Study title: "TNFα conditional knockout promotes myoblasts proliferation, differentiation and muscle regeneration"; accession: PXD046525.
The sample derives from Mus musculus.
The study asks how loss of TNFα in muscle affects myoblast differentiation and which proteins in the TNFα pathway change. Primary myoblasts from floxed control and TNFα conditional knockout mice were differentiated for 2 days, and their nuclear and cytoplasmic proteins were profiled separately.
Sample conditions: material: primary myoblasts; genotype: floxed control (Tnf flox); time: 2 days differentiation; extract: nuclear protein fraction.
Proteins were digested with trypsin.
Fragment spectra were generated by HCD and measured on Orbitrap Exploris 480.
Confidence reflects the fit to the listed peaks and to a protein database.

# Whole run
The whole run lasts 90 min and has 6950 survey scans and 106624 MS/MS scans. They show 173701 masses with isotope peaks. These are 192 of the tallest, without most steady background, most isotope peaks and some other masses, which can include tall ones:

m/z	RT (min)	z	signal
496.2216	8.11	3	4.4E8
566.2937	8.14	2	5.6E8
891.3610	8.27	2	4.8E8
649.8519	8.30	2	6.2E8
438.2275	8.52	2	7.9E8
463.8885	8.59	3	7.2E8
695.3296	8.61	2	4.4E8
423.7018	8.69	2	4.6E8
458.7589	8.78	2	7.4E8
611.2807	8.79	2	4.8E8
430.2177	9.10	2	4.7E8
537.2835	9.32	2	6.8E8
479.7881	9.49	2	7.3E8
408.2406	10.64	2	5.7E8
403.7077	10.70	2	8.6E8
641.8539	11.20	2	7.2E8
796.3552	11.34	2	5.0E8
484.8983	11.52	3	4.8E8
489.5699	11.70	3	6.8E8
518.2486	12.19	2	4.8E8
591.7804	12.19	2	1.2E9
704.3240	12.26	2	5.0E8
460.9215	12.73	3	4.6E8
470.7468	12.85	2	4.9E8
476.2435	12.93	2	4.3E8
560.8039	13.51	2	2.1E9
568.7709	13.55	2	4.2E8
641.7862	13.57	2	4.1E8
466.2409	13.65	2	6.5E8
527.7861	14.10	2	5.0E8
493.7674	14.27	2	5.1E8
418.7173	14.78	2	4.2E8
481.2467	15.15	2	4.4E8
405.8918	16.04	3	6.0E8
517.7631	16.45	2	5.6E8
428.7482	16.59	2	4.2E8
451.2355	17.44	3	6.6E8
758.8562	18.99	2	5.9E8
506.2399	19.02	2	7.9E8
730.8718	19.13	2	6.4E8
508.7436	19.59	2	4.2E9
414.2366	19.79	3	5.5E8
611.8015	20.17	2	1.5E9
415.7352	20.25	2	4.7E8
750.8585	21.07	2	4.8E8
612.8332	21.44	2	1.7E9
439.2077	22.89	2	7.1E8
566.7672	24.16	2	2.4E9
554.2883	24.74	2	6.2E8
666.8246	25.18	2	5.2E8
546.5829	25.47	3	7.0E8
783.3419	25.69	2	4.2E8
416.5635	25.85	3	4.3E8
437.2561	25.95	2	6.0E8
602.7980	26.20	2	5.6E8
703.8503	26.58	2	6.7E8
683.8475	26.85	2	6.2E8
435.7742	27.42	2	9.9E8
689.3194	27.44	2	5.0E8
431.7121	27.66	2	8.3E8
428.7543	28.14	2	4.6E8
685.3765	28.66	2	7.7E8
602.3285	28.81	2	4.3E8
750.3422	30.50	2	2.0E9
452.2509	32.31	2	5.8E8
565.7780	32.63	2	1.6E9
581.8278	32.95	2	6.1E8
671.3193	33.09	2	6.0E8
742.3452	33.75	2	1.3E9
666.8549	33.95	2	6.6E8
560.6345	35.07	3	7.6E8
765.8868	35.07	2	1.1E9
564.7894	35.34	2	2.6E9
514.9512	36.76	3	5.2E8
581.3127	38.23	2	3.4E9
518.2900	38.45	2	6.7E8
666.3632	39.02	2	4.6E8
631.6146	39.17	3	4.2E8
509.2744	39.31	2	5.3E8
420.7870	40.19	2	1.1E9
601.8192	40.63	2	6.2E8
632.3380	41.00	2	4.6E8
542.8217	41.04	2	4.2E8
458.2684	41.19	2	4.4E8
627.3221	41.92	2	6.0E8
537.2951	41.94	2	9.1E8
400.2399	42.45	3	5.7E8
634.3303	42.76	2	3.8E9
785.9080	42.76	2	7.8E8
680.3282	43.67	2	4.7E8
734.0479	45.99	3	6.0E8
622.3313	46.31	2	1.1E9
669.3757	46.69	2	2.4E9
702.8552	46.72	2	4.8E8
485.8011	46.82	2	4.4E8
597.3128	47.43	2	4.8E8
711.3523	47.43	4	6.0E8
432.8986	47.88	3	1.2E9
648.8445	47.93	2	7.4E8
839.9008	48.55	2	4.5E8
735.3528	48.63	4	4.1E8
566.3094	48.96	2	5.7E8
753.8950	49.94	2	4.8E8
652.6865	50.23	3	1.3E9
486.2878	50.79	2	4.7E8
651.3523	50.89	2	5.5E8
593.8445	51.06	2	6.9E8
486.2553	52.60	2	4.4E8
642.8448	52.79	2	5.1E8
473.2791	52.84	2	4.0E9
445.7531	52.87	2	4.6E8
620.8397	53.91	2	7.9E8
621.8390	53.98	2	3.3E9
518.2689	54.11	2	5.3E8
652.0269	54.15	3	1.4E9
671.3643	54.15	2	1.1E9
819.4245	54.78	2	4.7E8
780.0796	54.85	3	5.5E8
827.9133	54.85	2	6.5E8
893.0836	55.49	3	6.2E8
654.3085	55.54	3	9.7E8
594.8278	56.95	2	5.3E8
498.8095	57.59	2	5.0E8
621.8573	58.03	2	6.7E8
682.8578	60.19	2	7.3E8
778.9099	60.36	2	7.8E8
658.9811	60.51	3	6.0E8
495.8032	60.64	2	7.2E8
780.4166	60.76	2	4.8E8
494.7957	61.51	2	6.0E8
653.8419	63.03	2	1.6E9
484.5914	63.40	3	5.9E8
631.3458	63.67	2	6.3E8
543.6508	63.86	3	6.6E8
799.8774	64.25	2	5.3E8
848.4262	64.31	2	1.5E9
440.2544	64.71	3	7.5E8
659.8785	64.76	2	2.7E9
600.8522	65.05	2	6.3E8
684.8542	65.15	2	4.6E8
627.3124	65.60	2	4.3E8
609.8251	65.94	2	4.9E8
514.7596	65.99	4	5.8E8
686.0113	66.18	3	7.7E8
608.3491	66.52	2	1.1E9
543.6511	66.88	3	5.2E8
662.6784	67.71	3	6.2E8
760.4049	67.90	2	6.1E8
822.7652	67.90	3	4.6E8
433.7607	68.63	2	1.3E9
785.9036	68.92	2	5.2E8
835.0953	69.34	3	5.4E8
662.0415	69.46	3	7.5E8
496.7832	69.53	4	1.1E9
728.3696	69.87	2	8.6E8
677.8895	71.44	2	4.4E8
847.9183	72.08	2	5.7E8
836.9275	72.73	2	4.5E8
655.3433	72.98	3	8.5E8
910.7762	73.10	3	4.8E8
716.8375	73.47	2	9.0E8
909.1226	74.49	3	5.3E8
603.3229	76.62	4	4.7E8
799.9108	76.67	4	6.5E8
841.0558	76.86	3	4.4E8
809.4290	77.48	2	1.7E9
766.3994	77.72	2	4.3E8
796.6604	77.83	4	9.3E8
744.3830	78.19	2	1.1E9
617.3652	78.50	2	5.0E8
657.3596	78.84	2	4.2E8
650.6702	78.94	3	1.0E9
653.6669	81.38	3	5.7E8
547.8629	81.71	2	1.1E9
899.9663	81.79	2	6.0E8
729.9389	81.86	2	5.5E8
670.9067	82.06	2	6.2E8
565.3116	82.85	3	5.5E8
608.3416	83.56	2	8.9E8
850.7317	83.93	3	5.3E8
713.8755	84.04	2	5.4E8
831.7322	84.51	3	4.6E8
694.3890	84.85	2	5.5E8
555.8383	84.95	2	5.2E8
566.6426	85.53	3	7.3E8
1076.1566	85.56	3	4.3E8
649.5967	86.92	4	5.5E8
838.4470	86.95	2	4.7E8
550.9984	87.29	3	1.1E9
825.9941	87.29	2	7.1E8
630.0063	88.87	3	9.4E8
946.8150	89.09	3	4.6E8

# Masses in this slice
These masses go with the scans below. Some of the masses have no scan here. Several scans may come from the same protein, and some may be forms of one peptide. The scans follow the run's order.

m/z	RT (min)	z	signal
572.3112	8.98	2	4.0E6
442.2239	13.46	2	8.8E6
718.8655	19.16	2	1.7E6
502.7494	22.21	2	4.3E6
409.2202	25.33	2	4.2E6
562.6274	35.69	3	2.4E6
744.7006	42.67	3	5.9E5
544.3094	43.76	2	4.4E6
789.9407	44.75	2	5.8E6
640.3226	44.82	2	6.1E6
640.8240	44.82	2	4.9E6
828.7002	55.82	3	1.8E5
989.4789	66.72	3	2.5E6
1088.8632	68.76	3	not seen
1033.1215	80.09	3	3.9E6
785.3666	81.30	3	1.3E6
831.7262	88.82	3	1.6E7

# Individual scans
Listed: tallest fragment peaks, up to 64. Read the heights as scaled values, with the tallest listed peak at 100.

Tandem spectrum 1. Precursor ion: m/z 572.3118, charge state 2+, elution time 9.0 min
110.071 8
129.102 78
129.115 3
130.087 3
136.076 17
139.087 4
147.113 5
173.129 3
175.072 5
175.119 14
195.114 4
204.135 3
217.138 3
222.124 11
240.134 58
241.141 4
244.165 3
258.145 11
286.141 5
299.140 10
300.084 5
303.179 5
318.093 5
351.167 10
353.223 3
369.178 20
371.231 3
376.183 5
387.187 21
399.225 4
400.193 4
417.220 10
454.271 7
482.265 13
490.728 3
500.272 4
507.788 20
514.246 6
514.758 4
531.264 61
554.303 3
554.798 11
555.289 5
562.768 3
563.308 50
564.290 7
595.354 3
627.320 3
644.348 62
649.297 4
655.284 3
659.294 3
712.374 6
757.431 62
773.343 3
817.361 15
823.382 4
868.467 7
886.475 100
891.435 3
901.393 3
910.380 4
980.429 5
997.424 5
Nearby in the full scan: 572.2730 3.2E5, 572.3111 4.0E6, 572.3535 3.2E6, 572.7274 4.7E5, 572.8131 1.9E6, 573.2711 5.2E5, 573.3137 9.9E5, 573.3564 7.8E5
Best match: EKELLNNQR [almost certain, 99%]
Peak annotations: 129.115 immonium R, 175.119 y1, 240.134 b2-H2O, 258.145 b2, 303.179 y2, 369.178 b3-H2O, 371.231 int. KEL, 387.187 b3, 400.193 y3-NH3, 417.220 y3, 482.265 b4-H2O, 500.272 b4, 507.788 y8^2, 531.264 y4, 563.308 parent-H2O^2, 627.320 y5-NH3, 644.348 y5, 757.431 y6, 868.467 y7-H2O, 886.475 y7

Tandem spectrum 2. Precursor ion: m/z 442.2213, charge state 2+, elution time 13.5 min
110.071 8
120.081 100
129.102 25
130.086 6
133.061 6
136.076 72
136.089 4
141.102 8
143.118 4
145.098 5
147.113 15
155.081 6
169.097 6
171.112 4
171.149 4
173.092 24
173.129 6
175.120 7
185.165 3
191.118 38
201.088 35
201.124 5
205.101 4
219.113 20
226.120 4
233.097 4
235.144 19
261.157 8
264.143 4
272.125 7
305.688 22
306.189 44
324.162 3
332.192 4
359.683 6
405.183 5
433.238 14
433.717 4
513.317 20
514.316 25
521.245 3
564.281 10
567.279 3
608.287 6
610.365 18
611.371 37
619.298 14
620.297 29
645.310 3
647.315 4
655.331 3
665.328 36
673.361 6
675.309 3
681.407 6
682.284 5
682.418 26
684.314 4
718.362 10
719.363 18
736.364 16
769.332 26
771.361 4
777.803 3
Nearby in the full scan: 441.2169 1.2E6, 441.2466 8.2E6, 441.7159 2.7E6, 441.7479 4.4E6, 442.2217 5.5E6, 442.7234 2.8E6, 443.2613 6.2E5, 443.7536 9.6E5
Best match: FATMTANK [almost certain, 99%]
Peak annotations: 120.081 immonium F, 129.102 y1-H2O, 130.086 y1-NH3, 147.113 y1, 191.118 a2, 219.113 b2, 261.157 y2, 324.162 y6-H2O^2, 332.192 y3, 359.683 y7-H2O^2, 405.183 int. ATMT, 433.238 y4, 564.281 y5, 647.315 y6-H2O, 665.328 y6, 718.362 y7-H2O, 736.364 y7
Likely co-fragmented peptide: AEAPPLQR, 2+, precursor 441.25. Ions: 175.120 y1, 201.088 b2, 272.125 b3, 513.317 y4, 610.365 y5, 681.407 y6

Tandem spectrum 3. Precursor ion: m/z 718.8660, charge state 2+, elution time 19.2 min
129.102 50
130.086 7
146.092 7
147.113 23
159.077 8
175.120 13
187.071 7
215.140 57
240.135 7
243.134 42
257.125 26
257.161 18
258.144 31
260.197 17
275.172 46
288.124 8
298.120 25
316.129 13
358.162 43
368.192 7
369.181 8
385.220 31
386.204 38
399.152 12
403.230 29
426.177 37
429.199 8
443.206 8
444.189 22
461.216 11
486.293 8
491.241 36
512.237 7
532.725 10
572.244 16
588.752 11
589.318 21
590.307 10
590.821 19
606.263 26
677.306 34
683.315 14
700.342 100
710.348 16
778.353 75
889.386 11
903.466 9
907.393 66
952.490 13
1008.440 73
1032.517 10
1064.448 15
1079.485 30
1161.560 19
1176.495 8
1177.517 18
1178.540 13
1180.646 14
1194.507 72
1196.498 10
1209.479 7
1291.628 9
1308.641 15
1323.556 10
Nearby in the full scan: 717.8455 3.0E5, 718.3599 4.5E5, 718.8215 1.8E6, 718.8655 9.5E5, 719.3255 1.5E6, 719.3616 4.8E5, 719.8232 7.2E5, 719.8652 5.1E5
Best match: KFEEC[Carbamidomethyl]QQNIIK [highly likely, 90%]
Peak annotations: 129.102 y1-H2O, 130.086 y1-NH3, 147.113 y1, 260.197 y2, 532.725 b8^2, 710.348 parent-NH3^2, 903.466 y7, 1032.517 y8, 1064.448 b8, 1161.560 y9, 1177.517 b9, 1308.641 y10

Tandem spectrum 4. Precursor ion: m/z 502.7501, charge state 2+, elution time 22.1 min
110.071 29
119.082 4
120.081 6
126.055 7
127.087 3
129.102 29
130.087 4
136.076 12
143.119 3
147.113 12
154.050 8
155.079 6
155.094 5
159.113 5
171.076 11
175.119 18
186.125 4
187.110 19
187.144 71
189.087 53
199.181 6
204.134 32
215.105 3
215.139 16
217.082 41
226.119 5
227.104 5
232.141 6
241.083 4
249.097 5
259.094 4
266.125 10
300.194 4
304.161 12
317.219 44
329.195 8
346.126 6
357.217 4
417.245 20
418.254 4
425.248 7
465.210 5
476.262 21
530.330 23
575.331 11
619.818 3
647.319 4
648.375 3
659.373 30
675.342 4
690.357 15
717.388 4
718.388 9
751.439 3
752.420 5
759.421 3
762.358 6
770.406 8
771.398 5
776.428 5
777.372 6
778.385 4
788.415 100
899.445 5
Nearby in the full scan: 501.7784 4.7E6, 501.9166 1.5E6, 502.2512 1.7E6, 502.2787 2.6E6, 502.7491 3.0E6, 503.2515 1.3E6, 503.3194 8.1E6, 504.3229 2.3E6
Best match: SEEELLER [almost certain, 99%]
Peak annotations: 175.119 y1, 189.087 a2, 217.082 b2, 304.161 y2, 346.126 b3, 417.245 y3, 530.330 y4, 659.373 y5, 770.406 y6-H2O, 788.415 y6, 899.445 y7-H2O
Likely co-fragmented peptide: HQFGTDKDVFGPR, 3+, precursor 501.92. Ions: 266.125 b2, 329.195 y3, 476.262 y4, 575.331 y5, 690.357 y6

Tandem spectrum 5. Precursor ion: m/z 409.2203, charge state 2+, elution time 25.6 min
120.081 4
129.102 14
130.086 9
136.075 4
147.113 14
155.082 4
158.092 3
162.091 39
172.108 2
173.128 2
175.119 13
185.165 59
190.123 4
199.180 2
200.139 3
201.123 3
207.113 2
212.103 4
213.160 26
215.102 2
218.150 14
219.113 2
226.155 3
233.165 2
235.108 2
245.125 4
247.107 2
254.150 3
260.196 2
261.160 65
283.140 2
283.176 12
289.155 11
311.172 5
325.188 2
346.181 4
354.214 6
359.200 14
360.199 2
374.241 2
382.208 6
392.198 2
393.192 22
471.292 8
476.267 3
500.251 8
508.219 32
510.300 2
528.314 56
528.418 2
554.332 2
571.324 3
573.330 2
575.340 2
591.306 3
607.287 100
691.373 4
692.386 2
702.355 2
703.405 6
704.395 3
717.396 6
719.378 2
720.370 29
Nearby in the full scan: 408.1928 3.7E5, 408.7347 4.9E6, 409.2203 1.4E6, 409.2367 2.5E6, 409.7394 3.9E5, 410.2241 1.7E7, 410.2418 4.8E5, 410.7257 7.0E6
Best match: no confident match

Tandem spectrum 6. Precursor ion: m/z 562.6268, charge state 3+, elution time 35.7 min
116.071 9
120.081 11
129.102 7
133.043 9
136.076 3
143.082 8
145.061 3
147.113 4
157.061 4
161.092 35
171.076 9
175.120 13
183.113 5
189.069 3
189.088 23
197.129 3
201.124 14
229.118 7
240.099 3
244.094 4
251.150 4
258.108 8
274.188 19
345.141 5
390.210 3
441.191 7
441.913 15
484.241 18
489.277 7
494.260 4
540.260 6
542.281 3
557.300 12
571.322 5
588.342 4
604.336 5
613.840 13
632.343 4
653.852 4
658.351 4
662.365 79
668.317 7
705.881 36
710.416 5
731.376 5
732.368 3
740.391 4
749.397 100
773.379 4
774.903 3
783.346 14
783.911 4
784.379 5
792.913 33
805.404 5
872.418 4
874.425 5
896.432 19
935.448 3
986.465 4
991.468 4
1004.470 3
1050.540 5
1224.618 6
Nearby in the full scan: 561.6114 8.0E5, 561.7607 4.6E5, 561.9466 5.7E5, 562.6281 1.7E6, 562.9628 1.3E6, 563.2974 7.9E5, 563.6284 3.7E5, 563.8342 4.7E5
Best match: TSSSPLSC[Carbamidomethyl]RPLPEVR [almost certain, 99%]
Peak annotations: 133.043 immonium C(cam), 161.092 a2, 171.076 b2-H2O, 175.120 y1, 183.113 int. LS-H2O, 189.088 b2, 201.124 int. LS, 229.118 int. EV, 258.108 b3-H2O, 274.188 y2, 345.141 b4-H2O, 557.300 y9^2, 613.840 y10^2, 653.852 y11-NH3^2, 662.365 y11^2, 705.881 y12^2, 710.416 y6, 740.391 y13-H2O^2, 749.397 y13^2, 783.911 y14-H2O^2, 792.913 y14^2

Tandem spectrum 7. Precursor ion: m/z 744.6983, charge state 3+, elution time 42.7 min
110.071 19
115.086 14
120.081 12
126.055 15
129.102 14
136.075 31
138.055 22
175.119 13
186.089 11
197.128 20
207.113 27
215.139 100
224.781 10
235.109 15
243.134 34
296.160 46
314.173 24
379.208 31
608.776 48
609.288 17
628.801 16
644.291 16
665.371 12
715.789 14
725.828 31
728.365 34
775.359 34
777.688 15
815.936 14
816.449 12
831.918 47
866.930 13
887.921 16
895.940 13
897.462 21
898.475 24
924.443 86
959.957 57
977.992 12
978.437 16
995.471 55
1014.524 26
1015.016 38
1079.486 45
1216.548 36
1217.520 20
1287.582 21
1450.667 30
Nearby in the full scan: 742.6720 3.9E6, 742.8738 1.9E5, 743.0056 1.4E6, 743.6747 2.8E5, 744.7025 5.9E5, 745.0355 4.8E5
Best match: ELAAGQLVYAHGGGGTQQDGFR [almost certain, 99%]
Peak annotations: 110.071 immonium H, 120.081 immonium F, 136.075 immonium Y, 175.119 y1, 186.089 int. GQ, 207.113 int. YA-CO, 215.139 a2, 235.109 int. YA, 243.134 b2, 296.160 b3-H2O, 314.173 b3, 379.208 y3, 608.776 y12^2, 644.291 y13^2, 665.371 b7-H2O, 725.828 y14^2, 775.359 y15^2, 895.940 y17^2, 924.443 y18^2, 959.957 y19^2, 995.471 y20^2, 1079.486 y11, 1216.548 y12, 1287.582 y13, 1450.667 y14

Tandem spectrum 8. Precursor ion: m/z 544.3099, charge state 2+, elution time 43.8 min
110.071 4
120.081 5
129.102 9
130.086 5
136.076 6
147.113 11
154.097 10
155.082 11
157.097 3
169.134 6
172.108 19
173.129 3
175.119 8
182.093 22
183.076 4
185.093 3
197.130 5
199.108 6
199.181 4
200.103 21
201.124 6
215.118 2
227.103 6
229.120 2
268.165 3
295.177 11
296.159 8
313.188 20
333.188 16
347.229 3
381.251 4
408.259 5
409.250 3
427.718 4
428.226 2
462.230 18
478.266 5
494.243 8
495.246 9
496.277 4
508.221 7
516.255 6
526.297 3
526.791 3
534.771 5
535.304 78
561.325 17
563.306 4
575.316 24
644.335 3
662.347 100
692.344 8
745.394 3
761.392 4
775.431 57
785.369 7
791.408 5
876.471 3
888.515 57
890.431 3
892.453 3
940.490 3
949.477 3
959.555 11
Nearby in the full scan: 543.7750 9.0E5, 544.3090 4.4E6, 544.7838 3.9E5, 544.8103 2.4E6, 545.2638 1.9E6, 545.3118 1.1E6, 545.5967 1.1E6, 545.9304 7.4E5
Best match: QALLSLEGTR [almost certain, 99%]
Peak annotations: 172.108 a2, 173.129 int. LS-CO, 175.119 y1, 182.093 b2-H2O, 183.076 b2-NH3, 200.103 b2, 201.124 int. LS, 295.177 b3-H2O, 296.159 b3-NH3, 313.188 b3, 333.188 y3, 408.259 b4-H2O, 462.230 y4, 496.277 b5-NH3, 535.304 parent-H2O^2, 575.316 y5, 644.335 y6-H2O, 662.347 y6, 775.431 y7, 888.515 y8, 959.555 y9

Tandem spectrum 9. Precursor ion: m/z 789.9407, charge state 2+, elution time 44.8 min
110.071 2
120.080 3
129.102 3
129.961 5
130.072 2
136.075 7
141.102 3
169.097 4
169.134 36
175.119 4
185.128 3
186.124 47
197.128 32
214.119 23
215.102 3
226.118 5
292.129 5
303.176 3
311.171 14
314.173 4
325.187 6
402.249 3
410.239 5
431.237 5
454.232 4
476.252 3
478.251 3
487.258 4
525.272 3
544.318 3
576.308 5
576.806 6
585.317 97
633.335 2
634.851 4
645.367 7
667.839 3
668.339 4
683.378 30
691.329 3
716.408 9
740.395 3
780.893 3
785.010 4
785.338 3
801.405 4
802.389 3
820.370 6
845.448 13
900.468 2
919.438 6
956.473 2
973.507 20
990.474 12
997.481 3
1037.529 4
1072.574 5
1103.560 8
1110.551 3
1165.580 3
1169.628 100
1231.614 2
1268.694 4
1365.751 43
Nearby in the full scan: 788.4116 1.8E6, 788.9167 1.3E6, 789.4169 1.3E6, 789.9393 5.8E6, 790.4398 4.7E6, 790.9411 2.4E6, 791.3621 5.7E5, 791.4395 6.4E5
Best match: NVPVPVQEATLQQR [highly likely, 90%]
Peak annotations: 169.134 int. VP-CO, 175.119 y1, 186.124 a2, 197.128 int. VP, 214.119 b2, 303.176 y2, 311.171 b3, 325.187 int. PVQ, 410.239 b4, 431.237 y3, 454.232 int. PVQE, 478.251 y8-H2O^2, 487.258 y8^2, 544.318 y4, 576.308 y10-H2O^2, 576.806 y10-NH3^2, 585.317 y10^2, 634.851 y11^2, 645.367 y5, 683.378 y12^2, 716.408 y6, 845.448 y7, 956.473 y8-NH3, 973.507 y8, 1072.574 y9, 1169.628 y10, 1268.694 y11, 1365.751 y12

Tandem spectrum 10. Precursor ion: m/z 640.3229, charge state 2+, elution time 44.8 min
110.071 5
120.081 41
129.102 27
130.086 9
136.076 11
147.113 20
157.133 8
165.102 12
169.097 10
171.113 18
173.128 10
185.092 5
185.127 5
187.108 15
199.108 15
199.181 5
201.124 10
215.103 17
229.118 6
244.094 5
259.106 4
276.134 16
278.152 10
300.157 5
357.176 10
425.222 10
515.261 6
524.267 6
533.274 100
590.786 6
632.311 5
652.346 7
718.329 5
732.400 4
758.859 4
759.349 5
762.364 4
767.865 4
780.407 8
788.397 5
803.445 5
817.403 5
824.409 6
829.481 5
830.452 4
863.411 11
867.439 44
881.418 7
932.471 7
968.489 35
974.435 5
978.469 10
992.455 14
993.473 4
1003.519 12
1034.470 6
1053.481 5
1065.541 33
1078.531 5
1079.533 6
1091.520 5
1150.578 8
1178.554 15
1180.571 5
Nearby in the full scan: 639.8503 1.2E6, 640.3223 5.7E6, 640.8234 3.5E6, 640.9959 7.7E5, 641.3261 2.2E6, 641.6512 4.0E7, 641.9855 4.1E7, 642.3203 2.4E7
Best match: VDPTSQNLFMK [almost certain, 99%]
Peak annotations: 120.081 immonium F, 129.102 y1-H2O, 130.086 y1-NH3, 147.113 y1, 171.113 int. PT-CO, 187.108 a2, 199.108 int. PT, 215.103 b2, 278.152 y2, 425.222 y3, 524.267 y9-H2O^2, 533.274 y9^2, 590.786 y10^2, 652.346 y5, 780.407 y6, 867.439 y7, 968.489 y8, 1065.541 y9, 1180.571 y10

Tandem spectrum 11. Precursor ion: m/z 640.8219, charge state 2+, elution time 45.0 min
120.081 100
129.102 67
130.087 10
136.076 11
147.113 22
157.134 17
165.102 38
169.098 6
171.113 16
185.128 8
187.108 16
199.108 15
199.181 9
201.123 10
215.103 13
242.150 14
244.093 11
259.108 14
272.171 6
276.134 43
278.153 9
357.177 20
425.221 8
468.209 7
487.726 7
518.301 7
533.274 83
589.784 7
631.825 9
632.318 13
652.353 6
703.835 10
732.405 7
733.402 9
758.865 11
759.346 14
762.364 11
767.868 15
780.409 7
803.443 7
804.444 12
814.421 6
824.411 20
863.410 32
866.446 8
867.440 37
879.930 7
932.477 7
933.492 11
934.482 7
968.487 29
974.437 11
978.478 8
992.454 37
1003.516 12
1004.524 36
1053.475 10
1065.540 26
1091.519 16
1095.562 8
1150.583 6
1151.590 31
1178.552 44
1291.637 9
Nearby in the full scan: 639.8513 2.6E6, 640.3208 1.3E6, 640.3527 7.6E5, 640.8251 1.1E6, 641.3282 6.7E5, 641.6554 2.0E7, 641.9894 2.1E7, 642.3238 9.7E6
Best match: VDPTSQNLFMK isolated at M+1 [almost certain, 99%]
Peak annotations: 120.081 immonium F, 129.102 y1-H2O, 130.087 y1-NH3, 147.113 y1, 187.108 a2, 215.103 b2, 278.153 y2, 425.221 y3, 533.274 y9^2, 652.353 y5, 780.409 y6, 867.440 y7, 968.487 y8, 1065.540 y9

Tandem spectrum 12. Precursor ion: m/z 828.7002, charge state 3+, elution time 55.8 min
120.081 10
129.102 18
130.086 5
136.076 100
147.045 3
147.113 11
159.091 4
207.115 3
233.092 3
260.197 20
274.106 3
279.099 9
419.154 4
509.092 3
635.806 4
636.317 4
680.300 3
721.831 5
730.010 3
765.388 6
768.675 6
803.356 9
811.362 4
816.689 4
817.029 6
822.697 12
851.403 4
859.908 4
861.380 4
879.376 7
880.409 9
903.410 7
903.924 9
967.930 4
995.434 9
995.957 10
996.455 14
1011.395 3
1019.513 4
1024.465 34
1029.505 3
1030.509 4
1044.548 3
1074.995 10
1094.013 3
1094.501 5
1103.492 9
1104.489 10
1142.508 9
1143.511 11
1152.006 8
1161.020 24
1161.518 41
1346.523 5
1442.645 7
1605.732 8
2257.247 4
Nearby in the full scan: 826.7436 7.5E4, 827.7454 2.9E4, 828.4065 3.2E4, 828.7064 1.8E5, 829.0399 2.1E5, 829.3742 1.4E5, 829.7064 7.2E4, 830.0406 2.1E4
Best match: YN[Deamidated]GTGGQSIYGDKFDDENFDLK [almost certain, 99%]
Peak annotations: 120.081 immonium F, 129.102 y1-H2O, 130.086 y1-NH3, 136.076 immonium Y, 147.113 y1, 260.197 y2, 274.106 int. N[Deamidated]GT, 279.099 b2, 419.154 b4-H2O, 635.806 y10^2, 721.831 y12^2, 765.388 y6, 803.356 y13^2, 822.697 parent-H2O^3, 851.403 y14-NH3^2, 859.908 y14^2, 861.380 b9-H2O, 879.376 b9, 880.409 y7, 903.410 y15^2, 995.434 y8, 995.957 y17^2, 996.455 y17^2 13C, 1024.465 y18^2, 1074.995 y19^2, 1094.501 y20-H2O^2, 1103.492 y20^2, 1142.508 y9, 1143.511 y9 13C, 1152.006 y21-H2O^2, 1161.020 y21^2, 1161.518 y21^2 13C, 1442.645 y12, 1605.732 y13

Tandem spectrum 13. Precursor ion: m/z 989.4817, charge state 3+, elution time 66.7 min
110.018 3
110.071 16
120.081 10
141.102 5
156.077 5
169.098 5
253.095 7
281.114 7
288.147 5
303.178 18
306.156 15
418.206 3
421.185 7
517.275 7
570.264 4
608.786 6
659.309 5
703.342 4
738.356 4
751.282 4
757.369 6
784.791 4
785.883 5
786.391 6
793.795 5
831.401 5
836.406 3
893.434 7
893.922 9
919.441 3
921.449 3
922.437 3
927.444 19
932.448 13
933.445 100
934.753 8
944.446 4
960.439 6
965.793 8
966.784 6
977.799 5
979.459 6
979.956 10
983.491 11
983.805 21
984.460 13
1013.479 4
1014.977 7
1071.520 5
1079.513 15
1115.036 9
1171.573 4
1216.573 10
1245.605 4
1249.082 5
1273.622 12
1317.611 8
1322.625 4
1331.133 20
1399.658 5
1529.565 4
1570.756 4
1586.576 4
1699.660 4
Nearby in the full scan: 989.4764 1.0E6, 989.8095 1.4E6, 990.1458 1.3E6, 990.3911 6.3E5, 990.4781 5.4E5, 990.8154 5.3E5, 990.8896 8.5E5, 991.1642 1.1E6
Best match: APHN[Deamidated]GFLSLAGDNTGPVTHFTQADVDAGR [highly likely, 90%]
Peak annotations: 110.071 immonium H, 120.081 immonium F, 141.102 a2, 169.098 b2, 253.095 int. HN[Deamidated], 288.147 b3-H2O, 303.178 y3, 306.156 b3, 418.206 y4, 421.185 b4, 517.275 y5, 608.786 y11^2, 659.309 y12^2, 703.342 y7, 738.356 b7, 757.369 y14^2, 785.883 y15^2, 786.391 y15^2 13C, 831.401 y8, 836.406 y16^2, 893.434 y17^2, 921.449 b9-NH3, 932.448 y9, 933.445 y27^3, 944.446 b19^2, 965.793 y28^3, 979.459 y19^2, 979.956 y19^2 13C, 983.805 parent-NH3^3, 1014.977 y20^2, 1071.520 y21^2, 1079.513 y10, 1115.036 y22^2, 1171.573 y23^2, 1216.573 y11, 1273.622 y25^2, 1317.611 y12, 1322.625 y26-NH3^2, 1331.133 y26^2, 1399.658 y27^2, 1570.756 y15

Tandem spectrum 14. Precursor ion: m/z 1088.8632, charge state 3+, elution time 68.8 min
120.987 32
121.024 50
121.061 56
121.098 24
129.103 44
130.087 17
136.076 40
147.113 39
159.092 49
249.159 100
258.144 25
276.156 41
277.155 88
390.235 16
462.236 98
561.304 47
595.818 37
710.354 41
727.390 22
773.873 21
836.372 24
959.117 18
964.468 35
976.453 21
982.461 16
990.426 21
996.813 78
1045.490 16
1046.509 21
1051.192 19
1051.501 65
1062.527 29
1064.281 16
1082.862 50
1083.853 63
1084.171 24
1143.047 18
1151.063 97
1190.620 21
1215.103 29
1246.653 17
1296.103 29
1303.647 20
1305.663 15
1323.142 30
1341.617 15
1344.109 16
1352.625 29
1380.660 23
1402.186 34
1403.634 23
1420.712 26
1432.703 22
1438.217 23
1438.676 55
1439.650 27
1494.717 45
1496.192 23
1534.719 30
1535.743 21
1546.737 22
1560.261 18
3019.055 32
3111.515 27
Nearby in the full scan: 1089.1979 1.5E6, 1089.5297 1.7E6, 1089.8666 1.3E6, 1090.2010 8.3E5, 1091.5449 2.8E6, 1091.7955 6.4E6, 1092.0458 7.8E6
Best match: LYLDDSEKPLEENLADNDKEC[Carbamidomethyl]VIVWEK [almost certain, 99%]
Peak annotations: 129.103 y1-H2O, 130.087 y1-NH3, 136.076 immonium Y, 147.113 y1, 159.092 immonium W, 249.159 a2, 258.144 y2-H2O, 276.156 y2, 277.155 b2, 390.235 b3, 462.236 y3, 561.304 y4, 595.818 y9^2, 710.354 y11^2, 773.873 b13^2, 836.372 b7, 959.117 y24^3, 964.468 b8, 996.813 y25^3, 1045.490 y8-NH3, 1062.527 y8, 1082.862 parent-H2O^3, 1151.063 y19^2, 1190.620 y9, 1215.103 y20^2, 1296.103 b22^2, 1303.647 b11, 1305.663 y10, 1323.142 y22^2, 1344.109 b23-NH3^2, 1352.625 b23^2, 1380.660 y23^2, 1402.186 b24^2, 1432.703 b12, 1494.717 y25^2, 1534.719 y12, 1546.737 b13

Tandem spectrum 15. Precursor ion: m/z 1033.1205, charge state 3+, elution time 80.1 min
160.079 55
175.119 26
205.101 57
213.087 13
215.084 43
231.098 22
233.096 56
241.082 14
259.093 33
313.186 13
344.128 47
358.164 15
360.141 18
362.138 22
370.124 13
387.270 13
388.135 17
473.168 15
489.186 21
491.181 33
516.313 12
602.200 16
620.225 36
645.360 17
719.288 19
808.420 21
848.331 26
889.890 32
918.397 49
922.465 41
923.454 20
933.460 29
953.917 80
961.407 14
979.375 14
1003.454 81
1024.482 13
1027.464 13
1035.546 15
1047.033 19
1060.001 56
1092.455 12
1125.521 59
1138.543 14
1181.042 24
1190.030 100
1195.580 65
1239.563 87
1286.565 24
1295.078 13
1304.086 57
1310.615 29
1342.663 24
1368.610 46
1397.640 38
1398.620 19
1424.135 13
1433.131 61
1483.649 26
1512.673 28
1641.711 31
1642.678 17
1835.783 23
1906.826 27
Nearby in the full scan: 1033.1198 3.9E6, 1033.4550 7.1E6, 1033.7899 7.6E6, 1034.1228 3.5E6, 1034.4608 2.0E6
Best match: unassigned

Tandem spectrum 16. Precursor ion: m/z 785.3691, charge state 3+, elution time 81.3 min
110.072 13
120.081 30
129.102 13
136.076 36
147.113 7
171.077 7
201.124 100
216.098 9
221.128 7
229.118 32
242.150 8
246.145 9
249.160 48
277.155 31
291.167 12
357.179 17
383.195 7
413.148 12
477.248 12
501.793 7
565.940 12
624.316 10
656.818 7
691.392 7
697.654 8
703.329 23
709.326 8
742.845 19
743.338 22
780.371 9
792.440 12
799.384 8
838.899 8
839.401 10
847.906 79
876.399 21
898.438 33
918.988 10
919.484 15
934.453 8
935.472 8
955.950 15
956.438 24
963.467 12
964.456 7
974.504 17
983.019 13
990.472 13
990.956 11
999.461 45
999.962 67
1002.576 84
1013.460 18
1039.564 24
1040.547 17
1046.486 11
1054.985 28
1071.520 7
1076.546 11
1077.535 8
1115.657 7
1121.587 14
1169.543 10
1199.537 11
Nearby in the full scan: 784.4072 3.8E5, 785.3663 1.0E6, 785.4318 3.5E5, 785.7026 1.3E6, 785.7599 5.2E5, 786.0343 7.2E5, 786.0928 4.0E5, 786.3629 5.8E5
Best match: DLQSDTPLGDLWHHDFWGSK [almost certain, 99%]
Peak annotations: 110.072 immonium H, 120.081 immonium F, 129.102 y1-H2O, 147.113 y1, 201.124 a2, 216.098 int. QS, 229.118 b2, 242.150 int. LQ, 291.167 y3, 357.179 b3, 383.195 int. PLGD, 477.248 y4, 624.316 y5, 656.818 y10^2, 709.326 y18^3, 742.845 y12^2, 799.384 y13^2, 838.899 y14-H2O^2, 839.401 y14-NH3^2, 847.906 y14^2, 876.399 y7, 898.438 y15^2, 955.950 y16^2, 990.472 y17-H2O^2, 990.956 y17-NH3^2, 999.461 y17^2, 999.962 y17^2 13C, 1013.460 y8, 1054.985 y18-NH3^2, 1199.537 y9

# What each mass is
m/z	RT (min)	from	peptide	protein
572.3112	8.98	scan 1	EKELLNNQR	Sh3pxd2b
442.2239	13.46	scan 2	FATMTANK	Ranbp2
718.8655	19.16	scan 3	KFEEC[Carbamidomethyl]QQNIIK	Ranbp2
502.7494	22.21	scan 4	SEEELLER	Sh3pxd2b
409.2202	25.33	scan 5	unlabelled	-
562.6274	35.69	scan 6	TSSSPLSC[Carbamidomethyl]RPLPEVR	Sh3pxd2b
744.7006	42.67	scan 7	ELAAGQLVYAHGGGGTQQDGFR	Cspg4
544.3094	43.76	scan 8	QALLSLEGTR	Cspg4
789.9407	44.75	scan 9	NVPVPVQEATLQQR	Sh3pxd2b
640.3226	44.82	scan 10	VDPTSQNLFMK	Sh3pxd2b
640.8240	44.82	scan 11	VDPTSQNLFMK isolated at M+1	Sh3pxd2b
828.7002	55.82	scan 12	YN[Deamidated]GTGGQSIYGDKFDDENFDLK	Ranbp2
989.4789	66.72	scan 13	APHN[Deamidated]GFLSLAGDNTGPVTHFTQADVDAGR	Cspg4
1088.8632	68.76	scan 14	LYLDDSEKPLEENLADNDKEC[Carbamidomethyl]VIVWEK	Ranbp2
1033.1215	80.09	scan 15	unlabelled	-
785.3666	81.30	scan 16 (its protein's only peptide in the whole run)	DLQSDTPLGDLWHHDFWGSK	Tmtc4 (rests on one peptide)
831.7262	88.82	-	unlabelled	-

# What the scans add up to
- Scans 1, 4, 6, 9, 10 and 11: 5 peptides of SH3 and PX domain-containing protein 2B (Sh3pxd2b, A2AAY5). These scans cover residues 313-321, 532-539, 624-634, 739-752 and 766-780 of its 908 residues.
- Scans 2, 3, 12 and 14: 4 peptides of E3 SUMO-protein ligase RanBP2 (Ranbp2, Q9ERU9). These scans cover residues 1403-1410, 2525-2551, 2865-2875 and 2959-2980 of its 3053 residues.
- Scans 7, 8 and 13: 3 peptides of Chondroitin sulfate proteoglycan 4 (Cspg4, Q8VHY0). These scans cover residues 1584-1593, 1783-1804 and 1880-1908 of its 2327 residues.